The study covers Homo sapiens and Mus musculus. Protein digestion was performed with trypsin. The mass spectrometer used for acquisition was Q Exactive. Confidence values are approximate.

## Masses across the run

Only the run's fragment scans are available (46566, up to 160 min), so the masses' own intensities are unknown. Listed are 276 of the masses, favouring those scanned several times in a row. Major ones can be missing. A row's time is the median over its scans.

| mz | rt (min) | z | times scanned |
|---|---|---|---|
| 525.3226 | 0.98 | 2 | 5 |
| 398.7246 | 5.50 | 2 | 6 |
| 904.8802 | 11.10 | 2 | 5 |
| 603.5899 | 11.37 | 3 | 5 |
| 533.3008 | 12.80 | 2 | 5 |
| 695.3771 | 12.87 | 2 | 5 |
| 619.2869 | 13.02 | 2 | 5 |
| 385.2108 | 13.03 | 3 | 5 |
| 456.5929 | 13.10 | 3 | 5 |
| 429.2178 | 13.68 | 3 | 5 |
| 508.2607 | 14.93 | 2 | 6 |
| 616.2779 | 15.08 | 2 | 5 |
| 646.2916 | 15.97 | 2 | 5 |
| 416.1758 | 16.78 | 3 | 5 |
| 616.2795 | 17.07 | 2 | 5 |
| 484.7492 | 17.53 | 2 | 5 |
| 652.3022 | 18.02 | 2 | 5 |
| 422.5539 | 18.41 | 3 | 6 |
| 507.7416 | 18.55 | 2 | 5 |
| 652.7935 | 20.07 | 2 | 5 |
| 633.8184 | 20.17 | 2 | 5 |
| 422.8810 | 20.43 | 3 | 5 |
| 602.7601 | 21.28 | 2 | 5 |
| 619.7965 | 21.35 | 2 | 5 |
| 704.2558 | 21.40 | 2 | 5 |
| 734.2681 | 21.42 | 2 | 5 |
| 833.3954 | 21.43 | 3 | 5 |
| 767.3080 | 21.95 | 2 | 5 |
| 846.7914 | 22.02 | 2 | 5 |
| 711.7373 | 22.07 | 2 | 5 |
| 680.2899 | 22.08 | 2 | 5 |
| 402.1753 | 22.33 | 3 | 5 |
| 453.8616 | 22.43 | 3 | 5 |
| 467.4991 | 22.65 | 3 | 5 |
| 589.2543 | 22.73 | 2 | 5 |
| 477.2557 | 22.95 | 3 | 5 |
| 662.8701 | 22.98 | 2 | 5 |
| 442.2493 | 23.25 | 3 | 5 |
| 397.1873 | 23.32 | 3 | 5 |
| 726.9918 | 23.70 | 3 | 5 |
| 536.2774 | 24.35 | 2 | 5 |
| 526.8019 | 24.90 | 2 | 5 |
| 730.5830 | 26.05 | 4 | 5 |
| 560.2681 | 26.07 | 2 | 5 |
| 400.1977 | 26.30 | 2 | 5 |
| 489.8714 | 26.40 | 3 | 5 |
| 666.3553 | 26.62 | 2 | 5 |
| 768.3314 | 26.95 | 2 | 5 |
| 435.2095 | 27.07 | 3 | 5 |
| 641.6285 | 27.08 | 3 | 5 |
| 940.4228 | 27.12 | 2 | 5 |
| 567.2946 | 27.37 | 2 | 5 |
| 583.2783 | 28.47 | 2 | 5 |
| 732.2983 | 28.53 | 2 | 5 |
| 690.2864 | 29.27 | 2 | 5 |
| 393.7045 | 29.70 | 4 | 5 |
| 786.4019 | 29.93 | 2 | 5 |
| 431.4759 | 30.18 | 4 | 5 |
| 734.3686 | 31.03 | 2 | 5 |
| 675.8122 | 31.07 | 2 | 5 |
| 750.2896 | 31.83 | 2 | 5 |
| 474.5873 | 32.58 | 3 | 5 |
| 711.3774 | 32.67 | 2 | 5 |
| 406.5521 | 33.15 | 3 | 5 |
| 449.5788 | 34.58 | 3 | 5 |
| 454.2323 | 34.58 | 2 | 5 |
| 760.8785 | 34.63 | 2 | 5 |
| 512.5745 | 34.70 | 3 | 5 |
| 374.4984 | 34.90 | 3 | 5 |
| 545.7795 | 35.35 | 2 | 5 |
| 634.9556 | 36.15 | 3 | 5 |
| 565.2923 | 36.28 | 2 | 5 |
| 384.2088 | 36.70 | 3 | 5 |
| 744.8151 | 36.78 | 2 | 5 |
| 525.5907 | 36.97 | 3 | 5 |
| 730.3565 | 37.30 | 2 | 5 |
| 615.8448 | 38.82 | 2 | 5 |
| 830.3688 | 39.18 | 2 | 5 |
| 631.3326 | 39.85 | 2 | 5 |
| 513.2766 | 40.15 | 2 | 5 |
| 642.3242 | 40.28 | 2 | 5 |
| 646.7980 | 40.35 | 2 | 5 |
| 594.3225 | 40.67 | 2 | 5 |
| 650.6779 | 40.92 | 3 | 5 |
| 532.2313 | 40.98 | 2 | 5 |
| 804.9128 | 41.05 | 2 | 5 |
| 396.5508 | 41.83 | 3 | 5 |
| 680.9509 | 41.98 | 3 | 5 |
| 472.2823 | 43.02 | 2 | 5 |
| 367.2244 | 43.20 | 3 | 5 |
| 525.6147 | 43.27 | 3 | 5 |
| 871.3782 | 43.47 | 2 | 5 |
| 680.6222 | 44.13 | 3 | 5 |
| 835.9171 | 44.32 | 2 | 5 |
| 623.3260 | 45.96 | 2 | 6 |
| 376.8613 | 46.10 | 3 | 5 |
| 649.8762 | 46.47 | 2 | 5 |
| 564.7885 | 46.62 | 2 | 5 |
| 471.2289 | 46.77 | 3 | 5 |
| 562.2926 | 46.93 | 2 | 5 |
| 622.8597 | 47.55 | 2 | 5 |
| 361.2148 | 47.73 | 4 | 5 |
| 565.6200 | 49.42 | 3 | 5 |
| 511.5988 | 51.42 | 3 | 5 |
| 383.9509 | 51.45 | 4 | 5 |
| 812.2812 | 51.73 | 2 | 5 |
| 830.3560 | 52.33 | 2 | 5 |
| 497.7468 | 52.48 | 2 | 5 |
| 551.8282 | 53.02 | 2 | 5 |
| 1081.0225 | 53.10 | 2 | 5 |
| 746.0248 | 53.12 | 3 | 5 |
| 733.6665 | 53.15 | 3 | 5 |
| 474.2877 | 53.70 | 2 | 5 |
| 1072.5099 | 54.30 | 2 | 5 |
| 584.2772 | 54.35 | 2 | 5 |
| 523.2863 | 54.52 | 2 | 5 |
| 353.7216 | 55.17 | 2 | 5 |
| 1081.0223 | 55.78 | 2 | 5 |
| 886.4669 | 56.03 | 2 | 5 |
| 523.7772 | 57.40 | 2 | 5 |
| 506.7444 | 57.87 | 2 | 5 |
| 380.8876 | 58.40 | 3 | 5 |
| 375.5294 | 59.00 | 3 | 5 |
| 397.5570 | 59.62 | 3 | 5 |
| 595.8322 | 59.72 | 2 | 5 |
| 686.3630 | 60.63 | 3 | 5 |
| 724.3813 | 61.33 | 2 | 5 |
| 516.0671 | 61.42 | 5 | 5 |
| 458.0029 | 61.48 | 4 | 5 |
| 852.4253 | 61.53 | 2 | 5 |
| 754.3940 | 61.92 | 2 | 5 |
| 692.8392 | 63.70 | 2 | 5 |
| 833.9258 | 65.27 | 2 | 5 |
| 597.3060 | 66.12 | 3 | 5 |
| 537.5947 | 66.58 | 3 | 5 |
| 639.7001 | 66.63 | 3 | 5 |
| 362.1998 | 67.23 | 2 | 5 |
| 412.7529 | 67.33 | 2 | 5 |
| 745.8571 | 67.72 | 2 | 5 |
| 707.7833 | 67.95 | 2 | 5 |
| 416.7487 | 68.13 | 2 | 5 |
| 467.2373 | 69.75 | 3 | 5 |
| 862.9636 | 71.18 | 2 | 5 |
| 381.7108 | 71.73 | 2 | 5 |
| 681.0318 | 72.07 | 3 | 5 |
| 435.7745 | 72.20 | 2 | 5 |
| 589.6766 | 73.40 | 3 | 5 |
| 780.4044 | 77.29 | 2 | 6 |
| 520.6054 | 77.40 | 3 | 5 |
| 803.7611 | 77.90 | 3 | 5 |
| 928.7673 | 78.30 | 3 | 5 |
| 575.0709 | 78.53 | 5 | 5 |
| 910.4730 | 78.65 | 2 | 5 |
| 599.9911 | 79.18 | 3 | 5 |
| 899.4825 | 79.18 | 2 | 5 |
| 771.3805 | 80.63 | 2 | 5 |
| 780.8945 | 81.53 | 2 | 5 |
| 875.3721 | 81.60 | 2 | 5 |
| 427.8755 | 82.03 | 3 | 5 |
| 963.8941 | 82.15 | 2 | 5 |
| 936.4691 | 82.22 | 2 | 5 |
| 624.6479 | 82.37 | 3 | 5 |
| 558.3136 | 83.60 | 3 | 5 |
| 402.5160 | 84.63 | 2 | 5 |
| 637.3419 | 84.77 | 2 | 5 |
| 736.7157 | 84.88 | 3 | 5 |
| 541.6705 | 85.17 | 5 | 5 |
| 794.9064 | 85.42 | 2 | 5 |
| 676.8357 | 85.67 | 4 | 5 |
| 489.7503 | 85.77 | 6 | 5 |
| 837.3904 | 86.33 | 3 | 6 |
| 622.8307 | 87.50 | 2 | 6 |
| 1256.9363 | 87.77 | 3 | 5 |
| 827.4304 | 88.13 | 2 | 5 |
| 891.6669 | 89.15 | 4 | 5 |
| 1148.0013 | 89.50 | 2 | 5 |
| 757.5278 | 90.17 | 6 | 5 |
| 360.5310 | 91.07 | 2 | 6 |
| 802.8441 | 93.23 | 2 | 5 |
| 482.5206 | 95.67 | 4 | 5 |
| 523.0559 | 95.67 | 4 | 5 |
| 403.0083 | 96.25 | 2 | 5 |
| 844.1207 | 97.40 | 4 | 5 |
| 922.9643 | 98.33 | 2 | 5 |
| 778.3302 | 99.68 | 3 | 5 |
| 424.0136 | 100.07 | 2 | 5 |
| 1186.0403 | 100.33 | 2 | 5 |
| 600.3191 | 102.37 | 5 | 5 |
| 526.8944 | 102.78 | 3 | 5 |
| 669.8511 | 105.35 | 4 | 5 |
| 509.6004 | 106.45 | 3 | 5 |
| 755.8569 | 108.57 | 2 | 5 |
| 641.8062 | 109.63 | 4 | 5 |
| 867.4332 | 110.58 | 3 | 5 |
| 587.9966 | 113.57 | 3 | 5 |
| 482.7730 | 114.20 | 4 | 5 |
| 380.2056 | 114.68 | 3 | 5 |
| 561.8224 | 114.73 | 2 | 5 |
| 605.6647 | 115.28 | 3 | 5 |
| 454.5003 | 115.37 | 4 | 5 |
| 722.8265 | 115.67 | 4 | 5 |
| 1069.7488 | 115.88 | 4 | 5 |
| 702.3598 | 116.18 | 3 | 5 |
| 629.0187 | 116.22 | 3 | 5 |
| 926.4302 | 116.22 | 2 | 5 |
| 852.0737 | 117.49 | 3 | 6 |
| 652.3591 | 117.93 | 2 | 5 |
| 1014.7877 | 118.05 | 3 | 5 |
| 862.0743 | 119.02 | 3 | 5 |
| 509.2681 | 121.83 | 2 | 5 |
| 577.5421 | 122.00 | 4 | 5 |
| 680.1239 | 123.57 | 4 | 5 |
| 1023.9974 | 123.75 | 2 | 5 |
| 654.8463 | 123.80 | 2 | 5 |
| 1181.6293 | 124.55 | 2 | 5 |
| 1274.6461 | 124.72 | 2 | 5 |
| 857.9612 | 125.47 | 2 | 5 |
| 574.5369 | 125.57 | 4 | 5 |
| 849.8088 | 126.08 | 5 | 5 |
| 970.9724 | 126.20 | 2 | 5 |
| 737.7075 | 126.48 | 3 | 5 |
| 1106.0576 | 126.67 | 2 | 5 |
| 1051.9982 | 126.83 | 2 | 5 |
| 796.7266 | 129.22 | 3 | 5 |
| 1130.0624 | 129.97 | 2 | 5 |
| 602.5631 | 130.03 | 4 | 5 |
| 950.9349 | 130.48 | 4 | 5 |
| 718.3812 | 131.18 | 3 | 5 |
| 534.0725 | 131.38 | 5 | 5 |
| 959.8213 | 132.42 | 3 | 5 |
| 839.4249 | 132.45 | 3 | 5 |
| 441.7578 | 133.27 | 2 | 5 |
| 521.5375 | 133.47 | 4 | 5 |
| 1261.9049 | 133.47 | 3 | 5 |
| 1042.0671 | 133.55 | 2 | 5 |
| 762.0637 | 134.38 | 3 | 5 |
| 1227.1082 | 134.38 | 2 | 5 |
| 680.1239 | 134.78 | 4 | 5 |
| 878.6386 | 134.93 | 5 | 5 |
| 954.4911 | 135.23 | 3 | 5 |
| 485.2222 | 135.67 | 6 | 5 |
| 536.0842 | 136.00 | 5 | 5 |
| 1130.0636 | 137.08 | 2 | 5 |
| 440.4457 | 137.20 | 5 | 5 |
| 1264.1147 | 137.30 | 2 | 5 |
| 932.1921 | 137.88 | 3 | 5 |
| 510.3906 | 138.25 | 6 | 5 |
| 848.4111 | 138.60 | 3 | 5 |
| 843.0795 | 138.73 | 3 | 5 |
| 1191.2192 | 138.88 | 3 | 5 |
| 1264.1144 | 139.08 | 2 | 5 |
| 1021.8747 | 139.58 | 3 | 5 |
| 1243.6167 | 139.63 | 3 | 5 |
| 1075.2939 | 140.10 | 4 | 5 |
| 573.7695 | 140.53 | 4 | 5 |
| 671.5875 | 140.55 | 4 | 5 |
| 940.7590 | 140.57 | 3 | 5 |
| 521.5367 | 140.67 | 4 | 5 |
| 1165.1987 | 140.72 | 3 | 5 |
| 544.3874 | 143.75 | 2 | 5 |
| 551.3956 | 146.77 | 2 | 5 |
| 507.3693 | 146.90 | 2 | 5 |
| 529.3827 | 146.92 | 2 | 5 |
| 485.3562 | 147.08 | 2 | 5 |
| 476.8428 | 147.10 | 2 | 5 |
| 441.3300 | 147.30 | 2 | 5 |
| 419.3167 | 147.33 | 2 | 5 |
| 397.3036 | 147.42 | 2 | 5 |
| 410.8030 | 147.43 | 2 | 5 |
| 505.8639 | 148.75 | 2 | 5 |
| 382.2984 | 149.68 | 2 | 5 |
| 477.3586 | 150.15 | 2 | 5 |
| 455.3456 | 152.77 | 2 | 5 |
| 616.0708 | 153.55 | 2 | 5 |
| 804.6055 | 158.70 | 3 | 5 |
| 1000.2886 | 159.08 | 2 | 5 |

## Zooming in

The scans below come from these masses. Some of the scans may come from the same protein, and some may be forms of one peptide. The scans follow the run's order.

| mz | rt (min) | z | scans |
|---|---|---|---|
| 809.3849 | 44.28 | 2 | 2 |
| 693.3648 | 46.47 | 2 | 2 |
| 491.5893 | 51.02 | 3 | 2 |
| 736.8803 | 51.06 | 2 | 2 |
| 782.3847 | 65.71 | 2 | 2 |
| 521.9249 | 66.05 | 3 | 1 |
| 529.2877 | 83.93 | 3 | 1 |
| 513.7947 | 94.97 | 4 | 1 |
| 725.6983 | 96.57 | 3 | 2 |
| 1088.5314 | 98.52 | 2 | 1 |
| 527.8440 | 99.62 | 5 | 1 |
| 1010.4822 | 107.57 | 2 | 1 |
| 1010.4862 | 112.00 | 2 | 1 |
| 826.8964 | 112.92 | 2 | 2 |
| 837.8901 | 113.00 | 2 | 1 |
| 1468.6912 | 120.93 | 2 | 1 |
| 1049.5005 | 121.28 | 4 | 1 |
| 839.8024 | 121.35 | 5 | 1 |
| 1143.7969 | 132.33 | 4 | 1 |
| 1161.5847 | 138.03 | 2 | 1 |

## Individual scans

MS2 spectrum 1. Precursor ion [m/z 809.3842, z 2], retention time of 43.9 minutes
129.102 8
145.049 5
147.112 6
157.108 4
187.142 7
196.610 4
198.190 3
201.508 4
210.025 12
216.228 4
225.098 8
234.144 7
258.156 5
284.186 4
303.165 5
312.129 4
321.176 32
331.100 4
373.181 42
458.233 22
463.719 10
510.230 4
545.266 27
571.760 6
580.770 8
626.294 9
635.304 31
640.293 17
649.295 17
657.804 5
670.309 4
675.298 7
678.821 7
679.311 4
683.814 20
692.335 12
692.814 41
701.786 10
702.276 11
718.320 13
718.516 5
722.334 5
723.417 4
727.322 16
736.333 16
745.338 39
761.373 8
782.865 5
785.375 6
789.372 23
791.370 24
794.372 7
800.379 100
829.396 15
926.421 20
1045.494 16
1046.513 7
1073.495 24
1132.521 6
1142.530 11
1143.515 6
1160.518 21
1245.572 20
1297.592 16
Possible peptides:
#1 RTDLSSEHFSHSSK | secure, 99%
Protein: Sperm-associated antigen 5 (SPAG5, Q96R06, Homo sapiens)
Fragment ions: 147.112 y1, 234.144 y2, 321.176 y3, 458.233 y4, 545.266 y5, 692.335 y6, 829.396 y7, 1132.521 y10, 1245.572 y11, 258.156 b2, 373.181 b3, 789.372 b7, 926.421 b8, 463.719 b8^2+, 1073.495 b9, 1160.518 b10, 580.770 b10^2+, 1297.592 b11, 649.295 b11^2+, 692.814 b12^2+, 736.333 b13^2+, 129.102 y1-H2O, 303.165 y3-H2O, 675.298 y6-NH3, 722.334 y13-H2O^2+, 1142.530 b10-H2O, 1143.515 b10-NH3, 571.760 b10-H2O^2+, 640.293 b11-H2O^2+, 683.814 b12-H2O^2+, 727.322 b13-H2O^2+, 761.373 a7, 800.379 precursor-H2O^2+, 225.098 internal SH, 312.129 internal SHS

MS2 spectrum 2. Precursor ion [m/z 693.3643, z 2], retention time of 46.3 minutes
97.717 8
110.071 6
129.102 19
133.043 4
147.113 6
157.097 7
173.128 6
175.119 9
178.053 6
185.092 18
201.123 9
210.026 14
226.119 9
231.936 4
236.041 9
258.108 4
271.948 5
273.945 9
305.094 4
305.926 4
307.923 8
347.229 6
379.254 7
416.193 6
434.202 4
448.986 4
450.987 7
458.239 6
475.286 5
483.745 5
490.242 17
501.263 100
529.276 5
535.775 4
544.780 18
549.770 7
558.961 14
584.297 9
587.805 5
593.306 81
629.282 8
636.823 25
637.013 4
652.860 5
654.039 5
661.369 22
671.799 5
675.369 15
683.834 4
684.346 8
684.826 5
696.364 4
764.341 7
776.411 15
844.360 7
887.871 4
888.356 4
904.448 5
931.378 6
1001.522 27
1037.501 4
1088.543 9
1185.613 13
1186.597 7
Possible peptides:
#1 LSPSPQTGKPSMR | secure, 99%
Protein: Sperm-associated antigen 5 (SPAG5, Q96R06, Homo sapiens)
Fragment ions: 175.119 y1, 490.242 y4, 675.369 y6, 776.411 y7, 1001.522 y9, 501.263 y9^2+, 1088.543 y10, 544.780 y10^2+, 1185.613 y11, 593.306 y11^2+, 636.823 y12^2+, 201.123 b2, 535.775 y10-H2O^2+, 584.297 y11-H2O^2+, 173.128 a2, 157.097 internal SP-CO, 185.092 internal SP, 226.119 internal PQ

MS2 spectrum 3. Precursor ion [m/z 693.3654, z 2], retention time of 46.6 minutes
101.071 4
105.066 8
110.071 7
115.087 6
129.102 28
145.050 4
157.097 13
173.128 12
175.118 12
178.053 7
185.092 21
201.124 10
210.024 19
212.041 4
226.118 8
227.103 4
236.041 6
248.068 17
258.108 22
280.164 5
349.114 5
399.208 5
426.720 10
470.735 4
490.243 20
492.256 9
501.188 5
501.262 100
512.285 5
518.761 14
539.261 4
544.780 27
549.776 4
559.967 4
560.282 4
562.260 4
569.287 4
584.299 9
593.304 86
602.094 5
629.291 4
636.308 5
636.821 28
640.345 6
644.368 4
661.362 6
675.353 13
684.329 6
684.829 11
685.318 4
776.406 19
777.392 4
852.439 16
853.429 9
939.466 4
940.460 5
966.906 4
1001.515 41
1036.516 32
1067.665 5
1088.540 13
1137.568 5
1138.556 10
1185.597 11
Same precursor as scan 2 and at about the same time. Shared peaks include scan 2's y7, y9, y9^2+, y10, y10^2+, y11, y11^2+ and y12^2+.
Possible peptides:
#1 LSPSPQTGKPSMR | secure, 99%
Protein: Sperm-associated antigen 5 (SPAG5, Q96R06, Homo sapiens)
Fragment ions: 175.118 y1, 490.243 y4, 675.353 y6, 776.406 y7, 1001.515 y9, 501.262 y9^2+, 1088.540 y10, 544.780 y10^2+, 1185.597 y11, 593.304 y11^2+, 636.821 y12^2+, 201.124 b2, 492.256 y9-H2O^2+, 584.299 y11-H2O^2+, 280.164 b3-H2O, 173.128 a2, 157.097 internal SP-CO, 185.092 internal SP, 226.118 internal PQ, 101.071 immonium Q

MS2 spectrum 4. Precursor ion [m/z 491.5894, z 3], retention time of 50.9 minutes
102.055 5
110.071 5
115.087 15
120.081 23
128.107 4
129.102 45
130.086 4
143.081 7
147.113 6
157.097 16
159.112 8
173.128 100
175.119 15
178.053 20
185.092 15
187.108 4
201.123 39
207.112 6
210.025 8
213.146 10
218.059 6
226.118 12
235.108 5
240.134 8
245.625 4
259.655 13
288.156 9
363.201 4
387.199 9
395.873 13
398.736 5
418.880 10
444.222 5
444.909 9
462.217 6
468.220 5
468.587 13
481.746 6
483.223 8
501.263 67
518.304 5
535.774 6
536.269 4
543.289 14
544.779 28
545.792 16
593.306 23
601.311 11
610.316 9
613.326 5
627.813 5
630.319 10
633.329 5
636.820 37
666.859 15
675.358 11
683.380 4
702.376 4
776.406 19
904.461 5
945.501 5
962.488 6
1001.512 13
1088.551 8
Relative to scan 3, the neutral mass is about 87.03 Da heavier. The peaks in common include scan 3's y6, y7, y9, y9^2+, y10, y10^2+, y11^2+ and y12^2+. Moved by the same mass: that scan's b2 to 288.156 (b3 here).
Possible peptides:
#1 SLSPSPQTGKPSMR | secure, 99%
Protein: Sperm-associated antigen 5 (SPAG5, Q96R06, Homo sapiens)
Fragment ions: 175.119 y1, 245.625 y4^2+, 675.358 y6, 776.406 y7, 904.461 y8, 1001.512 y9, 501.263 y9^2+, 1088.551 y10, 544.779 y10^2+, 593.306 y11^2+, 395.873 y11^3+, 636.820 y12^2+, 201.123 b2, 288.156 b3, 601.311 y5-NH3, 444.222 y8-NH3^2+, 535.774 y10-H2O^2+, 536.269 y10-NH3^2+, 627.813 y12-H2O^2+, 173.128 a2, 157.097 internal SP-CO, 185.092 internal SP, 226.118 internal PQ

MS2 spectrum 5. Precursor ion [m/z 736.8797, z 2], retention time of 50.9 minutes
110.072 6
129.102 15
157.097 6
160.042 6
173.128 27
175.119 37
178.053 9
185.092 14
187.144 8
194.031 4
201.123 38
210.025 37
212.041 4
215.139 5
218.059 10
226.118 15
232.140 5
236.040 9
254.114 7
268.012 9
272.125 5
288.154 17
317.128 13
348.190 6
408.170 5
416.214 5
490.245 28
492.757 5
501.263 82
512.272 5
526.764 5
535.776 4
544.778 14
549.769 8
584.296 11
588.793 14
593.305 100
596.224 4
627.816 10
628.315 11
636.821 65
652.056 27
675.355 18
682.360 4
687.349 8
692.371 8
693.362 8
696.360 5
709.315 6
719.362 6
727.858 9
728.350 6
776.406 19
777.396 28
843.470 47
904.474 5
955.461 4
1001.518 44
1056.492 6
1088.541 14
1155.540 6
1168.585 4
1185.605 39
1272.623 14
The same neutral mass as scan 4, in a different charge state and at about the same time. Shared peaks include scan 4's y6, y7, y9, y9^2+, y10, y10^2+, y11^2+ and y12^2+.
Possible peptides:
#1 SLSPSPQTGKPSMR | secure, 99%
Protein: Sperm-associated antigen 5 (SPAG5, Q96R06, Homo sapiens)
Fragment ions: 175.119 y1, 490.245 y4, 675.355 y6, 776.406 y7, 1001.518 y9, 501.263 y9^2+, 1088.541 y10, 544.778 y10^2+, 1185.605 y11, 593.305 y11^2+, 1272.623 y12, 636.821 y12^2+, 693.362 y13^2+, 201.123 b2, 288.154 b3, 584.296 b12^2+, 535.776 y10-H2O^2+, 1168.585 y11-NH3, 627.816 y12-H2O^2+, 173.128 a2, 157.097 internal SP-CO, 185.092 internal SP, 226.118 internal PQ, 254.114 internal SPS-H2O, 272.125 internal SPS, 628.315 y12-H2O^2+ isotope

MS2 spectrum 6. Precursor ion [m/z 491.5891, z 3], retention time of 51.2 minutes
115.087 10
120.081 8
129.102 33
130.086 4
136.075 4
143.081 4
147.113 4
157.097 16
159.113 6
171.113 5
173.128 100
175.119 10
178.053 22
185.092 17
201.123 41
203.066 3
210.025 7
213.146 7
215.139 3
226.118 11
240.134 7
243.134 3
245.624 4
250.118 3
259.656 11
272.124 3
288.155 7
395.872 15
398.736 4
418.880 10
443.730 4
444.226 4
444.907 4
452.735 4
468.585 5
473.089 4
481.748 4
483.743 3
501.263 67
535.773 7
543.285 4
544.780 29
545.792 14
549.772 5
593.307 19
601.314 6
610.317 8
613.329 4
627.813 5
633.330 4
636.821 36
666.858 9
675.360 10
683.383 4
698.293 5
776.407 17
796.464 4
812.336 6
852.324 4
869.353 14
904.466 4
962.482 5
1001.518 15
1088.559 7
Same neutral mass as scan 5, at another charge and at about the same time. The peaks in common include that scan's y6, y7, y9, y9^2+, y10, y10^2+, y11^2+ and y12^2+.
Possible peptides:
#1 SLSPSPQTGKPSMR | secure, 99%
Protein: Sperm-associated antigen 5 (SPAG5, Q96R06, Homo sapiens)
Fragment ions: 175.119 y1, 245.624 y4^2+, 675.360 y6, 776.407 y7, 904.466 y8, 452.735 y8^2+, 1001.518 y9, 501.263 y9^2+, 1088.559 y10, 544.780 y10^2+, 593.307 y11^2+, 395.872 y11^3+, 636.821 y12^2+, 201.123 b2, 288.155 b3, 601.314 y5-NH3, 443.730 y8-H2O^2+, 444.226 y8-NH3^2+, 535.773 y10-H2O^2+, 627.813 y12-H2O^2+, 483.743 b10-NH3^2+, 173.128 a2, 157.097 internal SP-CO, 185.092 internal SP, 226.118 internal PQ, 272.124 internal SPS

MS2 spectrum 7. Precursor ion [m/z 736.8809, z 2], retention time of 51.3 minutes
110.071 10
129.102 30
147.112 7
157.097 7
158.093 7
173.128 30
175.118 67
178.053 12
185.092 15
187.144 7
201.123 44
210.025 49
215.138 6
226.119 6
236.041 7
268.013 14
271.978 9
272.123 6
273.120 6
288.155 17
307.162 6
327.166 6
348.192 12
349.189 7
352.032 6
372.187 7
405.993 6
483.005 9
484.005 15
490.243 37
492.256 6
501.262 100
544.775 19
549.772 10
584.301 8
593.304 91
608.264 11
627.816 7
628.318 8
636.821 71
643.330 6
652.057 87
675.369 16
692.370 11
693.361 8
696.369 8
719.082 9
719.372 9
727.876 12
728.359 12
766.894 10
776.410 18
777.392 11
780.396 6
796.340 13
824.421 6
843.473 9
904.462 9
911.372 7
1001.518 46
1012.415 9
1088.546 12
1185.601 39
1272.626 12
The same neutral mass as scan 4, at another charge and at about the same time. Shared peaks include scan 4's y7, y8, y9, y9^2+, y10, y10^2+, y11^2+ and y12^2+.
Possible peptides:
#1 SLSPSPQTGKPSMR | secure, 99%
Protein: Sperm-associated antigen 5 (SPAG5, Q96R06, Homo sapiens)
Fragment ions: 175.118 y1, 490.243 y4, 776.410 y7, 904.462 y8, 1001.518 y9, 501.262 y9^2+, 1088.546 y10, 544.775 y10^2+, 1185.601 y11, 593.304 y11^2+, 1272.626 y12, 636.821 y12^2+, 693.361 y13^2+, 201.123 b2, 288.155 b3, 492.256 b10^2+, 584.301 b12^2+, 158.093 y1-NH3, 627.816 y12-H2O^2+, 173.128 a2, 727.876 precursor-H2O^2+, 728.359 precursor-NH3^2+, 157.097 internal SP-CO, 185.092 internal SP, 226.119 internal PQ, 272.123 internal SPS, 327.166 internal PQT, 628.318 y12-H2O^2+ isotope

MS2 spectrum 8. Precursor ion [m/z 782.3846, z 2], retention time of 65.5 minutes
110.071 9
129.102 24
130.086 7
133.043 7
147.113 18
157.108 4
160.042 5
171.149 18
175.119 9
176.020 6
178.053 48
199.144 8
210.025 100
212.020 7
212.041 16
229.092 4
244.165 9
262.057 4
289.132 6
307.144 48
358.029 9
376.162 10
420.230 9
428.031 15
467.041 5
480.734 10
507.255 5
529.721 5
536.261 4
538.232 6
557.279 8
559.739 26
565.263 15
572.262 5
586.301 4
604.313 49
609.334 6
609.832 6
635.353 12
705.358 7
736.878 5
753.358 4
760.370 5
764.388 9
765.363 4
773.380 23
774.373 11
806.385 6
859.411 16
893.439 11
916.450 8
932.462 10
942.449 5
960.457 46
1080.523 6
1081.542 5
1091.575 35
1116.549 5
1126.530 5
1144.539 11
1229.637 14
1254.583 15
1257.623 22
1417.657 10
Possible peptides:
#1 RSPAC(+57.02)SSLTPSLC(+57.02)K | secure, 99%
Protein: Sperm-associated antigen 5 (SPAG5, Q96R06, Homo sapiens)
Fragment ions: 147.113 y1, 307.144 y2, 420.230 y3, 507.255 y4, 604.313 y5, 705.358 y6, 572.262 b5, 859.411 b8, 960.457 b9, 480.734 b9^2+, 1144.539 b11, 1257.623 b12, 1417.657 b13, 129.102 y1-H2O, 130.086 y1-NH3, 289.132 y2-H2O, 586.301 y5-H2O, 942.449 b9-H2O, 1126.530 b11-H2O, 932.462 a9, 1116.549 a11, 1229.637 a12, 773.380 precursor-H2O^2+, 133.043 immonium C(cam)

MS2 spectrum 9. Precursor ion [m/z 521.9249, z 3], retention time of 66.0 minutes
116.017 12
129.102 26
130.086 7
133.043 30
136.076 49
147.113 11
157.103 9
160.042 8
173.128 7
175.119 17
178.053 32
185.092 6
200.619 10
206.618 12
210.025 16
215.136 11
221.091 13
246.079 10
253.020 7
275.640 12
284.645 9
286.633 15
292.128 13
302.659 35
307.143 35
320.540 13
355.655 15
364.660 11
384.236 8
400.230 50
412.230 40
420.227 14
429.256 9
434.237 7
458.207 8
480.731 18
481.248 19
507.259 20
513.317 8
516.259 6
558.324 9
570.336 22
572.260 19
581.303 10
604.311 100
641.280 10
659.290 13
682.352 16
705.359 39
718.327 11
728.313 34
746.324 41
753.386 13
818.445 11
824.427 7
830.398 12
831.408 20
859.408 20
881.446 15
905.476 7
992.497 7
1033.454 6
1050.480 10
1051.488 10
The same neutral mass as scan 8, at another charge. Recurring here: scan 8's b8, b9^2+, y1, y2, y3, y4, y5 and y6.
Possible peptides:
#1 RSPAC(+57.02)SSLTPSLC(+57.02)K | secure, 99%
Protein: Sperm-associated antigen 5 (SPAG5, Q96R06, Homo sapiens)
Fragment ions: 147.113 y1, 307.143 y2, 420.227 y3, 507.259 y4, 604.311 y5, 302.659 y5^2+, 705.359 y6, 818.445 y7, 905.476 y8, 992.497 y9, 412.230 b4, 206.618 b4^2+, 572.260 b5, 286.633 b5^2+, 659.290 b6, 746.324 b7, 859.408 b8, 480.731 b9^2+, 129.102 y1-H2O, 130.086 y1-NH3, 641.280 b6-H2O, 728.313 b7-H2O, 364.660 b7-H2O^2+, 384.236 a4, 718.327 a7, 831.408 a8, 185.092 internal SP, 458.207 internal PSLC(+57.02), 133.043 immonium C(cam)
Likely co-fragmented peptide: LTRDETNYGIPQR (3+), giving 175.119 y1, 400.230 y3, 513.317 y4, 570.336 y5, 830.398 b7, 1050.480 b9

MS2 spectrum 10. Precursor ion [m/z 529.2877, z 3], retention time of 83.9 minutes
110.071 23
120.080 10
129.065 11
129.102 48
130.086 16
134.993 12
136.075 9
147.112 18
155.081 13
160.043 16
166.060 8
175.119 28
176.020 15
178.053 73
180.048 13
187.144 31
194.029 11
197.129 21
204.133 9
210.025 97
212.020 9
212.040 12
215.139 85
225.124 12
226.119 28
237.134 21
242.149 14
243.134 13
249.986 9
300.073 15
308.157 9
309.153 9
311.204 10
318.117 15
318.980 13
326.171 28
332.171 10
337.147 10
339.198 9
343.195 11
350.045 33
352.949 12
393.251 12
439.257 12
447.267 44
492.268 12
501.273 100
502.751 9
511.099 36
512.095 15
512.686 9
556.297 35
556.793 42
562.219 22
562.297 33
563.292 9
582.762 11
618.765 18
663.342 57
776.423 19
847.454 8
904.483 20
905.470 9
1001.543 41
Possible peptides:
#1 ELTLQPGALTN(+0.98)SGKR | secure, 99%
Protein: Sperm-associated antigen 5 (SPAG5, Q96R06, Homo sapiens)
Fragment ions: 175.119 y1, 447.267 y4, 562.297 y5, 663.342 y6, 332.171 y6^2+, 776.423 y7, 904.483 y9, 1001.543 y10, 501.273 y10^2+, 243.134 b2, 492.268 y10-H2O^2+, 556.297 y11-H2O^2+, 556.793 y11-NH3^2+, 225.124 b2-H2O, 326.171 b3-H2O, 439.257 b4-H2O, 215.139 a2, 129.065 internal GA, 155.081 internal PG, 226.119 internal QP, 242.149 internal LQ, 343.195 internal TLQ

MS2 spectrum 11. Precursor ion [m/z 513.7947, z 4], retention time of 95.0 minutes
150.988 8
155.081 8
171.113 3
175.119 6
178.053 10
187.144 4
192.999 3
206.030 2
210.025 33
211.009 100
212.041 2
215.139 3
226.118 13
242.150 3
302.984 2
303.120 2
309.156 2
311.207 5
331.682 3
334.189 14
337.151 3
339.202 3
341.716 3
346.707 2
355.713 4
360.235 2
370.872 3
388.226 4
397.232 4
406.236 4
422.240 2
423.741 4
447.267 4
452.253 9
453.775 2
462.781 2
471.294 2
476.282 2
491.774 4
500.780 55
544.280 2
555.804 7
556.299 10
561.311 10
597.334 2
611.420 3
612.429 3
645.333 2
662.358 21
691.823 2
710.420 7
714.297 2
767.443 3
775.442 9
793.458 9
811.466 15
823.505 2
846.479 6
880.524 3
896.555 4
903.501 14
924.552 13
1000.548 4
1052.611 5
Possible peptides:
#1 TPLRELTLQPGALTNSGKR | secure, 99%
Protein: Sperm-associated antigen 5 (SPAG5, Q96R06, Homo sapiens)
Fragment ions: 175.119 y1, 360.235 y3, 447.267 y4, 561.311 y5, 662.358 y6, 331.682 y6^2+, 775.442 y7, 388.226 y7^2+, 846.479 y8, 423.741 y8^2+, 903.501 y9, 452.253 y9^2+, 1000.548 y10, 500.780 y10^2+, 334.189 y10^3+, 597.334 b5, 710.420 b6, 355.713 b6^2+, 811.466 b7, 406.236 b7^2+, 924.552 b8, 462.781 b8^2+, 1052.611 b9, 544.280 y5-NH3, 645.333 y6-NH3, 491.774 y10-H2O^2+, 555.804 y11-H2O^2+, 556.299 y11-NH3^2+, 346.707 b6-H2O^2+, 793.458 b7-H2O, 397.232 b7-H2O^2+, 453.775 b8-H2O^2+, 171.113 a2, 896.555 a8, 155.081 internal PG, 187.144 internal LT-CO, 215.139 internal LT, 226.118 internal QP, 242.150 internal LQ, 339.202 internal LQP

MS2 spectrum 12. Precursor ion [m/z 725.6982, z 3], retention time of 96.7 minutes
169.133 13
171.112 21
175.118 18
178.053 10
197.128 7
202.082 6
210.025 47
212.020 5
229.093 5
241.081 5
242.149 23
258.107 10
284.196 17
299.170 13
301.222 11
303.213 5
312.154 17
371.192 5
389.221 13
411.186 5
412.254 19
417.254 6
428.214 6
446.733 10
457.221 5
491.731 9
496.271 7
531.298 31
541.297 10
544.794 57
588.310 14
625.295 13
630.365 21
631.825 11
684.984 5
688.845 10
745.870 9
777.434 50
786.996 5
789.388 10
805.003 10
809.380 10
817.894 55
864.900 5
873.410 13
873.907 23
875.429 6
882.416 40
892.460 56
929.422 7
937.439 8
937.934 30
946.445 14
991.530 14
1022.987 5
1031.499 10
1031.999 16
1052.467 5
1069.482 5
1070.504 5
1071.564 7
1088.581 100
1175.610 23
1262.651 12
Possible peptides:
#1 LGLQEGSNNSSPVDFVNNKR | secure, 99%
Protein: Sperm-associated antigen 5 (SPAG5, Q96R06, Homo sapiens)
Fragment ions: 175.118 y1, 303.213 y2, 417.254 y3, 531.298 y4, 630.365 y5, 777.434 y6, 389.221 y6^2+, 892.460 y7, 446.733 y7^2+, 991.530 y8, 496.271 y8^2+, 1088.581 y9, 544.794 y9^2+, 1175.610 y10, 588.310 y10^2+, 1262.651 y11, 631.825 y11^2+, 688.845 y12^2+, 745.870 y13^2+, 789.388 y14^2+, 817.894 y15^2+, 882.416 y16^2+, 946.445 y17^2+, 1031.499 y19^2+, 171.112 b2, 284.196 b3, 412.254 b4, 541.297 b5, 875.429 y7-NH3, 1071.564 y9-NH3, 809.380 y15-NH3^2+, 873.410 y16-H2O^2+, 873.907 y16-NH3^2+, 937.439 y17-H2O^2+, 937.934 y17-NH3^2+, 1022.987 y19-NH3^2+, 1069.482 b11-H2O, 169.133 internal PV-CO, 197.128 internal PV, 202.082 internal SN, 229.093 internal NN, 242.149 internal LQ, 258.107 internal QE, 299.170 internal GLQ, 312.154 internal PVD, 371.192 internal LQE, 428.214 internal GLQE, 1031.999 y19^2+ isotope

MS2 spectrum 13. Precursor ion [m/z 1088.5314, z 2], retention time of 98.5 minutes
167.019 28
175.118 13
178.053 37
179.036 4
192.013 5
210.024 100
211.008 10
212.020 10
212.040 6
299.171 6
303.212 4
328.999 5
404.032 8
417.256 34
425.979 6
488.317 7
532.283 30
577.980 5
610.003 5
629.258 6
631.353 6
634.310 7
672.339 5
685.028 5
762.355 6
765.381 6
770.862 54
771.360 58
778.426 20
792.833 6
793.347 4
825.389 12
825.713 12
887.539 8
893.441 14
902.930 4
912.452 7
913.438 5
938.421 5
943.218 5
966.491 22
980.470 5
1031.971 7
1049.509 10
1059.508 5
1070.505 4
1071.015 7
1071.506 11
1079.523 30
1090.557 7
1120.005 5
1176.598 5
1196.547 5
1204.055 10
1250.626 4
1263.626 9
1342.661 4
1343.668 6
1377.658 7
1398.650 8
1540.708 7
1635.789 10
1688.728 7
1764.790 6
Compared with scan 12, this peptide measures about 0.98 Da heavier. Shared peaks include that scan's y1, y2 and y3. Moved by the same mass: scan 12's y4 to 532.283, y5 to 631.353, y6 to 778.426, y7 to 893.441, y10 to 1176.598.
Possible peptides:
#1 LGLQEGSNNSSPVDFVN(+0.98)NKR | secure, 98%
Protein: Sperm-associated antigen 5 (SPAG5, Q96R06, Homo sapiens)
Fragment ions: 175.118 y1, 303.212 y2, 417.256 y3, 532.283 y4, 631.353 y5, 778.426 y6, 893.441 y7, 1176.598 y10, 1263.626 y11, 1377.658 y12, 1635.789 y15, 1764.790 y16, 913.438 b9, 1398.650 b14, 938.421 y17-NH3^2+, 1079.523 precursor-H2O^2+, 299.171 internal GLQ

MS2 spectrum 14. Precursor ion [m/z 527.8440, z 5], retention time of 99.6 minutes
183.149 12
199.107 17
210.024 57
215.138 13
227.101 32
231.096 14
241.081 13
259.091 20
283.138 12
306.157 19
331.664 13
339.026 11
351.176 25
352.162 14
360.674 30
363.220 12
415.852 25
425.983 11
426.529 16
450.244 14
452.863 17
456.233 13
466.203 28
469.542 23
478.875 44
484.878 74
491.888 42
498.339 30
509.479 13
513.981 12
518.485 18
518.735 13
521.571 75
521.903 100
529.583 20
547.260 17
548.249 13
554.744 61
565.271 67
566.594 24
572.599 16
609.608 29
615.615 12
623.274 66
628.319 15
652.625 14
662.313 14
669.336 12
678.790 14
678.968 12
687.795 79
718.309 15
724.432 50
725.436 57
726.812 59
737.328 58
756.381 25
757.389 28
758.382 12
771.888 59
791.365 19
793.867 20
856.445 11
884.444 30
Possible peptides:
#1 VNHVDPEEEIVEHGAMEEREMR | secure, 99%
Protein: Sperm-associated antigen 5 (SPAG5, Q96R06, Homo sapiens)
Fragment ions: 306.157 y2, 360.674 y5^2+, 554.744 y9^2+, 623.274 y10^2+, 415.852 y10^3+, 687.795 y11^2+, 737.328 y12^2+, 491.888 y12^3+, 793.867 y13^2+, 529.583 y13^3+, 572.599 y14^3+, 615.615 y15^3+, 351.176 b3, 450.244 b4, 565.271 b5, 283.138 b5^2+, 331.664 b6^2+, 791.365 b7, 352.162 y5-NH3^2+, 678.790 y11-H2O^2+, 547.260 b5-H2O, 548.249 b5-NH3, 466.203 internal NHVD

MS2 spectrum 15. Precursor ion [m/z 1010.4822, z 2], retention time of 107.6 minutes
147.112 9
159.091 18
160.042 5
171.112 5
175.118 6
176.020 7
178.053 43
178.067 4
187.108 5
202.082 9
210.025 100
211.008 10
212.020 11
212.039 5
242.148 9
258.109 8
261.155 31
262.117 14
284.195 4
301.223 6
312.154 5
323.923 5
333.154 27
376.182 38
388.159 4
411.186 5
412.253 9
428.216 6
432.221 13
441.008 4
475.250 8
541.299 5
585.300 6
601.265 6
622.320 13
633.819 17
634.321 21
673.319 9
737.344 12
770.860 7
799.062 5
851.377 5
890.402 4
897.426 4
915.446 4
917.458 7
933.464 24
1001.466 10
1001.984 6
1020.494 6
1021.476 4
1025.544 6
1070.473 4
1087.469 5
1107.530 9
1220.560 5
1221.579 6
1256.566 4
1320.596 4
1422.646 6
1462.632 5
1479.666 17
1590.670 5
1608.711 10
Compared with scan 13, the neutral mass is about 156.10 Da lighter. Shifted by that mass: that scan's y2 to 147.112 (y1 here), y3 to 261.155 (y2 here), y4 to 376.182 (y3 here), y5 to 475.250 (y4 here), y6 to 622.320 (y5 here).
Possible peptides:
#1 LGLQEGSNNSSPVDFVN(+0.98)NK | probable, 95%
Protein: Sperm-associated antigen 5 (SPAG5, Q96R06, Homo sapiens)
Fragment ions: 147.112 y1, 261.155 y2, 376.182 y3, 475.250 y4, 622.320 y5, 737.344 y6, 933.464 y8, 1020.494 y9, 1107.530 y10, 1221.579 y11, 1422.646 y13, 1479.666 y14, 1608.711 y15, 171.112 b2, 284.195 b3, 412.253 b4, 541.299 b5, 915.446 y8-H2O, 1462.632 y14-NH3, 1070.473 b11-NH3, 312.154 internal PVD, 428.216 internal GLQE, 673.319 internal PVDFVN(+0.98)

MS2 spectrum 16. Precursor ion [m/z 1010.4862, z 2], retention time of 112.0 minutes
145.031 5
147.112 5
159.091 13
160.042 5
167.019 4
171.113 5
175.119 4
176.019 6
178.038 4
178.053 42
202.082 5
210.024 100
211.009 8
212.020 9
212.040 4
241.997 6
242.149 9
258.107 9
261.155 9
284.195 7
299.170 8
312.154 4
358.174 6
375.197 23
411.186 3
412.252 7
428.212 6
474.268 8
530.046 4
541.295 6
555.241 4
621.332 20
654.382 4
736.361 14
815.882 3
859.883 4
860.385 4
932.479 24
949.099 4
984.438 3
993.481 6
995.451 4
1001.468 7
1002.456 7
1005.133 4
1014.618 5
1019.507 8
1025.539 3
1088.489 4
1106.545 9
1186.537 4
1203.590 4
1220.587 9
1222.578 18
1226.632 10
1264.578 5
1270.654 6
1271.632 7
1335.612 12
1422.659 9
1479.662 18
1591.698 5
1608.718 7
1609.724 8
Same precursor as scan 15, but 4 min later. A modification may sit on another residue here, which would move the fragments between the two sites. Recurring here: scan 15's b3, b4, b5, y1, y2, y13, y14 and y15.
Possible peptides:
#1 LGLQEGSN(+0.98)NSSPVDFVNNK | probable, 95%
Protein: Sperm-associated antigen 5 (SPAG5, Q96R06, Homo sapiens)
Fragment ions: 147.112 y1, 261.155 y2, 375.197 y3, 474.268 y4, 621.332 y5, 736.361 y6, 932.479 y8, 1019.507 y9, 1106.545 y10, 1220.587 y11, 1335.612 y12, 1422.659 y13, 1479.662 y14, 1608.718 y15, 171.113 b2, 284.195 b3, 412.252 b4, 541.295 b5, 1088.489 b11, 358.174 y3-NH3, 1591.698 y15-NH3, 859.883 y16-H2O^2+, 860.385 y16-NH3^2+, 984.438 b10-NH3, 299.170 internal GLQ, 312.154 internal PVD, 428.212 internal GLQE, 1609.724 y15 isotope

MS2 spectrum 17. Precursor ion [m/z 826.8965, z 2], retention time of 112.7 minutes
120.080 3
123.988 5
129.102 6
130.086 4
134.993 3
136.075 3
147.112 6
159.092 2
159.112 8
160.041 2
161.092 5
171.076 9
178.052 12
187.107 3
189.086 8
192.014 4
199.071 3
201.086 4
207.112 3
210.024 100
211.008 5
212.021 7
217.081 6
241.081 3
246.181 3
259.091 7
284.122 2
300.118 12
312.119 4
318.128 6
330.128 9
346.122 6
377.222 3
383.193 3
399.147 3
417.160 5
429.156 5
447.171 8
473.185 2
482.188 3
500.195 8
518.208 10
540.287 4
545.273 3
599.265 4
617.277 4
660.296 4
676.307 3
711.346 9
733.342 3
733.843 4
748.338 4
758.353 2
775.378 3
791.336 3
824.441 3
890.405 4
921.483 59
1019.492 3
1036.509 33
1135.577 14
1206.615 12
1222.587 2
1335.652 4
Possible peptides:
#1 TSEEAVDPLGNYMVK | secure, 99%
Protein: Sperm-associated antigen 5 (SPAG5, Q96R06, Homo sapiens)
Fragment ions: 147.112 y1, 246.181 y2, 377.222 y3, 540.287 y4, 711.346 y6, 921.483 y8, 1036.509 y9, 1135.577 y10, 1206.615 y11, 1335.652 y12, 189.086 b2, 318.128 b3, 447.171 b4, 518.208 b5, 617.277 b6, 129.102 y1-H2O, 130.086 y1-NH3, 1019.492 y9-NH3, 171.076 b2-H2O, 300.118 b3-H2O, 429.156 b4-H2O, 500.195 b5-H2O, 599.265 b6-H2O, 161.092 a2, 199.071 internal SE-H2O, 201.086 internal EA, 217.081 internal SE, 241.081 internal EE-H2O, 259.091 internal EE, 312.119 internal EEA-H2O, 330.128 internal EEA, 346.122 internal SEE, 383.193 internal AVDP, 417.160 internal SEEA, 545.273 internal PLGNY, 676.307 internal PLGNYM, 136.075 immonium Y

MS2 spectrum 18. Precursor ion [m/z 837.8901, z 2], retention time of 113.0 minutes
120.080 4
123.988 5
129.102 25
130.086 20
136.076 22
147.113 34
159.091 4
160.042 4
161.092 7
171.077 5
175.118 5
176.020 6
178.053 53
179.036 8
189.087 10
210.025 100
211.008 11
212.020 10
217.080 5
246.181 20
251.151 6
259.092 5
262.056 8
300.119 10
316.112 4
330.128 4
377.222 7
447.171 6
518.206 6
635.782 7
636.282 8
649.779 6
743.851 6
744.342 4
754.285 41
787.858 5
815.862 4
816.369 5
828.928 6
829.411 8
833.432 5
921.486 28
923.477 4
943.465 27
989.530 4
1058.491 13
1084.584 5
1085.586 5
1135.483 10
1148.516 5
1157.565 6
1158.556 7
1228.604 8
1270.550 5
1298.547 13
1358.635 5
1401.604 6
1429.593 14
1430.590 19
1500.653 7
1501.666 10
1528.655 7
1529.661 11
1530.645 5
Compared with scan 17, this peptide measures about 21.99 Da heavier. Shared peaks include that scan's b2, b4, b5, y1, y2, y3 and y8. Shifted by that mass: scan 17's y9 to 1058.491, y10 to 1157.565, y11 to 1228.604.
Possible peptides:
#1 TSEEAVDPLGNYMVK and a sodium ion in place of a proton (+21.982 Da), position not fixed by the fragments | probable, 90%
Protein: Sperm-associated antigen 5 (SPAG5, Q96R06, Homo sapiens)
Fragment ions: 147.113 y1, 246.181 y2, 377.222 y3, 921.486 y8, 1058.491 y9, 1157.565 y10, 1228.604 y11, 743.851 y13^2+, 189.087 b2, 447.171 b4, 518.206 b5, 754.285 b7, 1135.483 b11, 1298.547 b12, 1429.593 b13, 1528.655 b14, 129.102 y1-H2O, 130.086 y1-NH3, 171.077 b2-H2O, 300.119 b3-H2O, 161.092 a2, 1270.550 a12, 1401.604 a13, 330.128 internal EEA, 136.076 immonium Y, 1430.590 b13 isotope, 1529.661 b14 isotope

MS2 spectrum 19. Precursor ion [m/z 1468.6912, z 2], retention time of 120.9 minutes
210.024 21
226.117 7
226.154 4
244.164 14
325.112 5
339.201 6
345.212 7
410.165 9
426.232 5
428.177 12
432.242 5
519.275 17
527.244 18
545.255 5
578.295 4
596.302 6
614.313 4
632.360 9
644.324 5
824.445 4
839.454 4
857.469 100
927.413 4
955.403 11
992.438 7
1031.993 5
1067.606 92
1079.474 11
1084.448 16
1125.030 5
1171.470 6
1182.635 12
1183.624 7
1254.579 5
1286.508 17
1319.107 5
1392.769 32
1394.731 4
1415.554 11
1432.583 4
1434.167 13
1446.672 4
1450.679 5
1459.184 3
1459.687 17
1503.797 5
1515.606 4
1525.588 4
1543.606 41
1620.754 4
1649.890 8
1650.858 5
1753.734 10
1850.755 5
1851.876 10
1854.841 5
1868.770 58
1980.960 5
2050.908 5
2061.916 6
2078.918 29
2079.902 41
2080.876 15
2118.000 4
Possible peptides:
#1 WLETC(+57.02)QHESDEQPLDPIPQISSTPK isolated at M+1 | secure, 99%
Protein: Sperm-associated antigen 5 (SPAG5, Q96R06, Homo sapiens)
Fragment ions: 244.164 y2, 345.212 y3, 432.242 y4, 519.275 y5, 632.360 y6, 857.469 y8, 1067.606 y10, 1182.635 y11, 1392.769 y13, 1649.890 y15, 1980.960 y18, 2118.000 y19, 955.403 b7, 1084.448 b8, 1171.470 b9, 1286.508 b10, 1415.554 b11, 1543.606 b12, 1753.734 b14, 1868.770 b15, 2078.918 b17, 226.154 y2-H2O, 839.454 y8-H2O, 1503.797 y14-NH3, 1525.588 b12-H2O, 1850.755 b15-H2O, 1079.474 b18-H2O^2+, 927.413 a7, 1515.606 a12, 2050.908 a17, 1459.184 precursor-H2O^2+, 1459.687 precursor-NH3^2+, 226.117 internal QP, 339.201 internal QPL, 426.232 internal PQIS, 614.313 internal PQISST

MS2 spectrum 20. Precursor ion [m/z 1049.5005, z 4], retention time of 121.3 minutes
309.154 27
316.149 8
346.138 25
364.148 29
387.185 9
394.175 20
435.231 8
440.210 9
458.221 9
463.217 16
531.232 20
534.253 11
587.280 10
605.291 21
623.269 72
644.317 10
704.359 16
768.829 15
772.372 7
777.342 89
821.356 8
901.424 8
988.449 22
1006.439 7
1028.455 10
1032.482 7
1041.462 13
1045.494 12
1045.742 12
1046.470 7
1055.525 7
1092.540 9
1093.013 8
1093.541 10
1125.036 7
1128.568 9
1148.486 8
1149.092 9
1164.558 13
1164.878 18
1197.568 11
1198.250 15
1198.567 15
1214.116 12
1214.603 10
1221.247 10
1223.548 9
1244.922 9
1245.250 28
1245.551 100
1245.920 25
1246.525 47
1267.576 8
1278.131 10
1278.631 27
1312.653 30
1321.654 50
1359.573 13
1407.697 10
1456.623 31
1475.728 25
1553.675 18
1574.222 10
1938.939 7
Possible peptides:
#1 FSEVAAVSEKPIFQESPSHLLEESPPNPC(+57.02)SEQLHC(+57.02)SK | secure, 99%
Protein: Sperm-associated antigen 5 (SPAG5, Q96R06, Homo sapiens)
Fragment ions: 394.175 y3, 531.232 y4, 644.317 y5, 772.372 y6, 901.424 y7, 988.449 y8, 1148.486 y9, 623.269 y10^2+, 1359.573 y11, 1456.623 y12, 1553.675 y13, 777.342 y13^2+, 1006.439 y17^2+, 1223.548 y21^2+, 1574.222 y27^2+, 1197.568 y31^3+, 1221.247 y32^3+, 1244.922 y33^3+, 364.148 b3, 463.217 b4, 534.253 b5, 605.291 b6, 704.359 b7, 1092.540 b20^2+, 1149.092 b21^2+, 1278.131 b23^2+, 1321.654 b24^2+, 1475.728 b27^2+, 768.829 y13-NH3^2+, 346.138 b3-H2O, 587.280 b6-H2O, 1312.653 b24-H2O^2+, 309.154 internal PPN, 316.149 internal SEV, 387.185 internal SEVA, 435.231 internal PSHL, 458.221 internal SEQL, 1245.250 y33^3+ isotope, 1278.631 b23^2+ isotope

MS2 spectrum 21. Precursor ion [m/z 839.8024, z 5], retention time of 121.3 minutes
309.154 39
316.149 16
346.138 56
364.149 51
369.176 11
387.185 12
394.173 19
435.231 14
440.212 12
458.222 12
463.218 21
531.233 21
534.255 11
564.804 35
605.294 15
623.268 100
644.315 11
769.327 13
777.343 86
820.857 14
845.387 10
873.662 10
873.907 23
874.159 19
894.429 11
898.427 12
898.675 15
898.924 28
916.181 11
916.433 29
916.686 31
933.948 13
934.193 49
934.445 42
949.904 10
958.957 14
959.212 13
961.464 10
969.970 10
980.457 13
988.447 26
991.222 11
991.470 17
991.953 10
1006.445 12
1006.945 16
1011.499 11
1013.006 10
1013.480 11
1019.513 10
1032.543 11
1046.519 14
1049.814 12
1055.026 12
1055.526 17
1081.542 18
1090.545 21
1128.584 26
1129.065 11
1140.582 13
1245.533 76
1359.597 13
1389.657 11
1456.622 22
Same neutral mass as scan 20, at another charge and at about the same time. The peaks in common include scan 20's y3, y4, y5, y8, y10^2+, y12, y13^2+ and y17^2+.
Possible peptides:
#1 FSEVAAVSEKPIFQESPSHLLEESPPNPC(+57.02)SEQLHC(+57.02)SK | probable, 90%
Protein: Sperm-associated antigen 5 (SPAG5, Q96R06, Homo sapiens)
Fragment ions: 394.173 y3, 531.233 y4, 644.315 y5, 988.447 y8, 1245.533 y10, 623.268 y10^2+, 1456.622 y12, 777.343 y13^2+, 820.857 y14^2+, 949.904 y16^2+, 1006.445 y17^2+, 1049.814 y27^3+, 364.149 b3, 463.218 b4, 534.255 b5, 605.294 b6, 346.138 b3-H2O, 958.957 b18-NH3^2+, 1140.582 b21-NH3^2+, 309.154 internal PPN, 316.149 internal SEV, 387.185 internal SEVA, 435.231 internal PSHL, 458.222 internal SEQL, 1006.945 y17^2+ isotope

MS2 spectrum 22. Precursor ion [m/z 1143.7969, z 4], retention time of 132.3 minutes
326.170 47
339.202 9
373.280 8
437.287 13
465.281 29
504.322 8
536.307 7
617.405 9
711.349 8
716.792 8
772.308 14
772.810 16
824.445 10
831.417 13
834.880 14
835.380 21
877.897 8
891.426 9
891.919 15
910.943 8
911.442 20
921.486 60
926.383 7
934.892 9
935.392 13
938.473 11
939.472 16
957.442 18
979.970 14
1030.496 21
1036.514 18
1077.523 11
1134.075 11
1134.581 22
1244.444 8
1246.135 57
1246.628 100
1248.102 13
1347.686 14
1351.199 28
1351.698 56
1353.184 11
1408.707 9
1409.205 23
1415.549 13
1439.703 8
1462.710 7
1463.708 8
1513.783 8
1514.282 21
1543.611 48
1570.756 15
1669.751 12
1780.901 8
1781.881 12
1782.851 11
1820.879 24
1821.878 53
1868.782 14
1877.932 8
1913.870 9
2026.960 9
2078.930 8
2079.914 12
Possible peptides:
#1 WLETC(+57.02)QHESDEQPLDPIPQISSTPKTSEEAVDPLGNYMVK isolated at M+3 | probable, 90%
Protein: Sperm-associated antigen 5 (SPAG5, Q96R06, Homo sapiens)
Fragment ions: 711.349 y6, 824.445 y7, 921.486 y8, 1036.514 y9, 1780.901 y16, 1877.932 y17, 939.472 y17^2+, 1246.135 y23^2+, 1351.199 y25^2+, 1408.707 y26^2+, 1513.783 y28^2+, 1415.549 b11, 1543.611 b12, 772.308 b12^2+, 1868.782 b15, 934.892 b15^2+, 2078.930 b17, 926.383 b15-NH3^2+, 326.170 internal PLD, 339.202 internal QPL, 536.307 internal PLDPI, 772.810 b12^2+ isotope, 935.392 b15^2+ isotope, 1246.628 y23^2+ isotope, 1351.698 y25^2+ isotope, 1409.205 y26^2+ isotope, 1514.282 y28^2+ isotope

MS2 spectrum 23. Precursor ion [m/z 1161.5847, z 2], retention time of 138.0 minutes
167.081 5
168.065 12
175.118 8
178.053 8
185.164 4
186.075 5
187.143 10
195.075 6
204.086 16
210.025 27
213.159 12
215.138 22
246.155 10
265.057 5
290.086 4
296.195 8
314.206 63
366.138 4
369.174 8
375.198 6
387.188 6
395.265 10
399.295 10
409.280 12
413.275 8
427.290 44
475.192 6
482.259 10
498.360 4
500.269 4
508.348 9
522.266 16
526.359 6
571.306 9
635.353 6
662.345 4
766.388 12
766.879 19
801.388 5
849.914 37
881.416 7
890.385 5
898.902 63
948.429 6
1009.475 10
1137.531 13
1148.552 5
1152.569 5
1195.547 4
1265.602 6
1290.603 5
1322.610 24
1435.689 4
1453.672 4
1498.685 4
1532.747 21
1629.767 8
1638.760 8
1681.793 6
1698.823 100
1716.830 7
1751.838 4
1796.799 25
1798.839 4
Possible peptides:
#1 TIVLVPS(+79.97)PLGQQQDMIFEAR | secure, 99%
Protein: Sperm-associated antigen 5 (SPAG5, Q96R06, Homo sapiens)
Fragment ions: 175.118 y1, 246.155 y2, 375.198 y3, 522.266 y4, 635.353 y5, 766.388 y6, 881.416 y7, 1009.475 y8, 1137.531 y9, 1322.610 y11, 1435.689 y12, 1532.747 y13, 766.879 y13^2+, 1796.799 y15, 898.902 y15^2+, 948.429 y16^2+, 215.138 b2, 314.206 b3, 427.290 b4, 526.359 b5, 801.388 y14-H3PO4^2+, 1698.823 y15-H3PO4, 849.914 y15-H3PO4^2+, 890.385 y15-NH3^2+, 296.195 b3-H2O, 409.280 b4-H2O, 508.348 b5-H2O, 187.143 a2, 399.295 a4, 498.360 a5, 1152.569 precursor-H2O^2+, 185.164 internal IV-CO, 213.159 internal IV, 265.057 internal PS(+79.97), 475.192 internal PS(+79.97)PL

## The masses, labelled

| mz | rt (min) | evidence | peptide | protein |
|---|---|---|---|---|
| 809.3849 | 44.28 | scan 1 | RTDLSSEHFSHSSK | SPAG5 |
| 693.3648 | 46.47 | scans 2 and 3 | LSPSPQTGKPSMR | SPAG5 |
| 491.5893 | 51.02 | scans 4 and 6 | SLSPSPQTGKPSMR | SPAG5 |
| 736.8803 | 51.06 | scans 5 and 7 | SLSPSPQTGKPSMR | SPAG5 |
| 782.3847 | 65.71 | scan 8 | RSPAC(+57.02)SSLTPSLC(+57.02)K | SPAG5 |
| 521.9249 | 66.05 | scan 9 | RSPAC(+57.02)SSLTPSLC(+57.02)K | SPAG5 |
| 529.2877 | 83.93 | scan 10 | ELTLQPGALTN(+0.98)SGKR | SPAG5 |
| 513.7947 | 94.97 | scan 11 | TPLRELTLQPGALTNSGKR | SPAG5 |
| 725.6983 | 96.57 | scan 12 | LGLQEGSNNSSPVDFVNNKR | SPAG5 |
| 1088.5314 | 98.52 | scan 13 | LGLQEGSNNSSPVDFVN(+0.98)NKR | SPAG5 |
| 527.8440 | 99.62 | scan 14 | VNHVDPEEEIVEHGAMEEREMR | SPAG5 |
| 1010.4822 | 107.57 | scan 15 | LGLQEGSNNSSPVDFVN(+0.98)NK | SPAG5 |
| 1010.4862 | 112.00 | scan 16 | LGLQEGSN(+0.98)NSSPVDFVNNK | SPAG5 |
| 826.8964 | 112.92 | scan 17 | TSEEAVDPLGNYMVK | SPAG5 |
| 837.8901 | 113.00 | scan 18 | TSEEAVDPLGNYMVK with a sodium ion in place of a proton (+21.982 Da); the site is not settled | SPAG5 |
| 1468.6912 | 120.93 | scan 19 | WLETC(+57.02)QHESDEQPLDPIPQISSTPK isolated at M+1 | SPAG5 |
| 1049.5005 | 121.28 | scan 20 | FSEVAAVSEKPIFQESPSHLLEESPPNPC(+57.02)SEQLHC(+57.02)SK | SPAG5 |
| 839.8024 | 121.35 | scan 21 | FSEVAAVSEKPIFQESPSHLLEESPPNPC(+57.02)SEQLHC(+57.02)SK | SPAG5 |
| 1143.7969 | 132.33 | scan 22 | WLETC(+57.02)QHESDEQPLDPIPQISSTPKTSEEAVDPLGNYMVK isolated at M+3 | SPAG5 |
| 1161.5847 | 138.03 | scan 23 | TIVLVPS(+79.97)PLGQQQDMIFEAR | SPAG5 |

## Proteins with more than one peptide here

- Scans 1, 2, 3, 4, 5, 6, 7, 8, 9, 10, 11, 12, 13, 14, 15, 16, 17, 18, 19, 20, 21, 22 and 23: 14 peptides of Sperm-associated antigen 5 (SPAG5, Q96R06, Homo sapiens). These scans cover residues 10-148, 182-218 and 260-281 of its 1193 residues.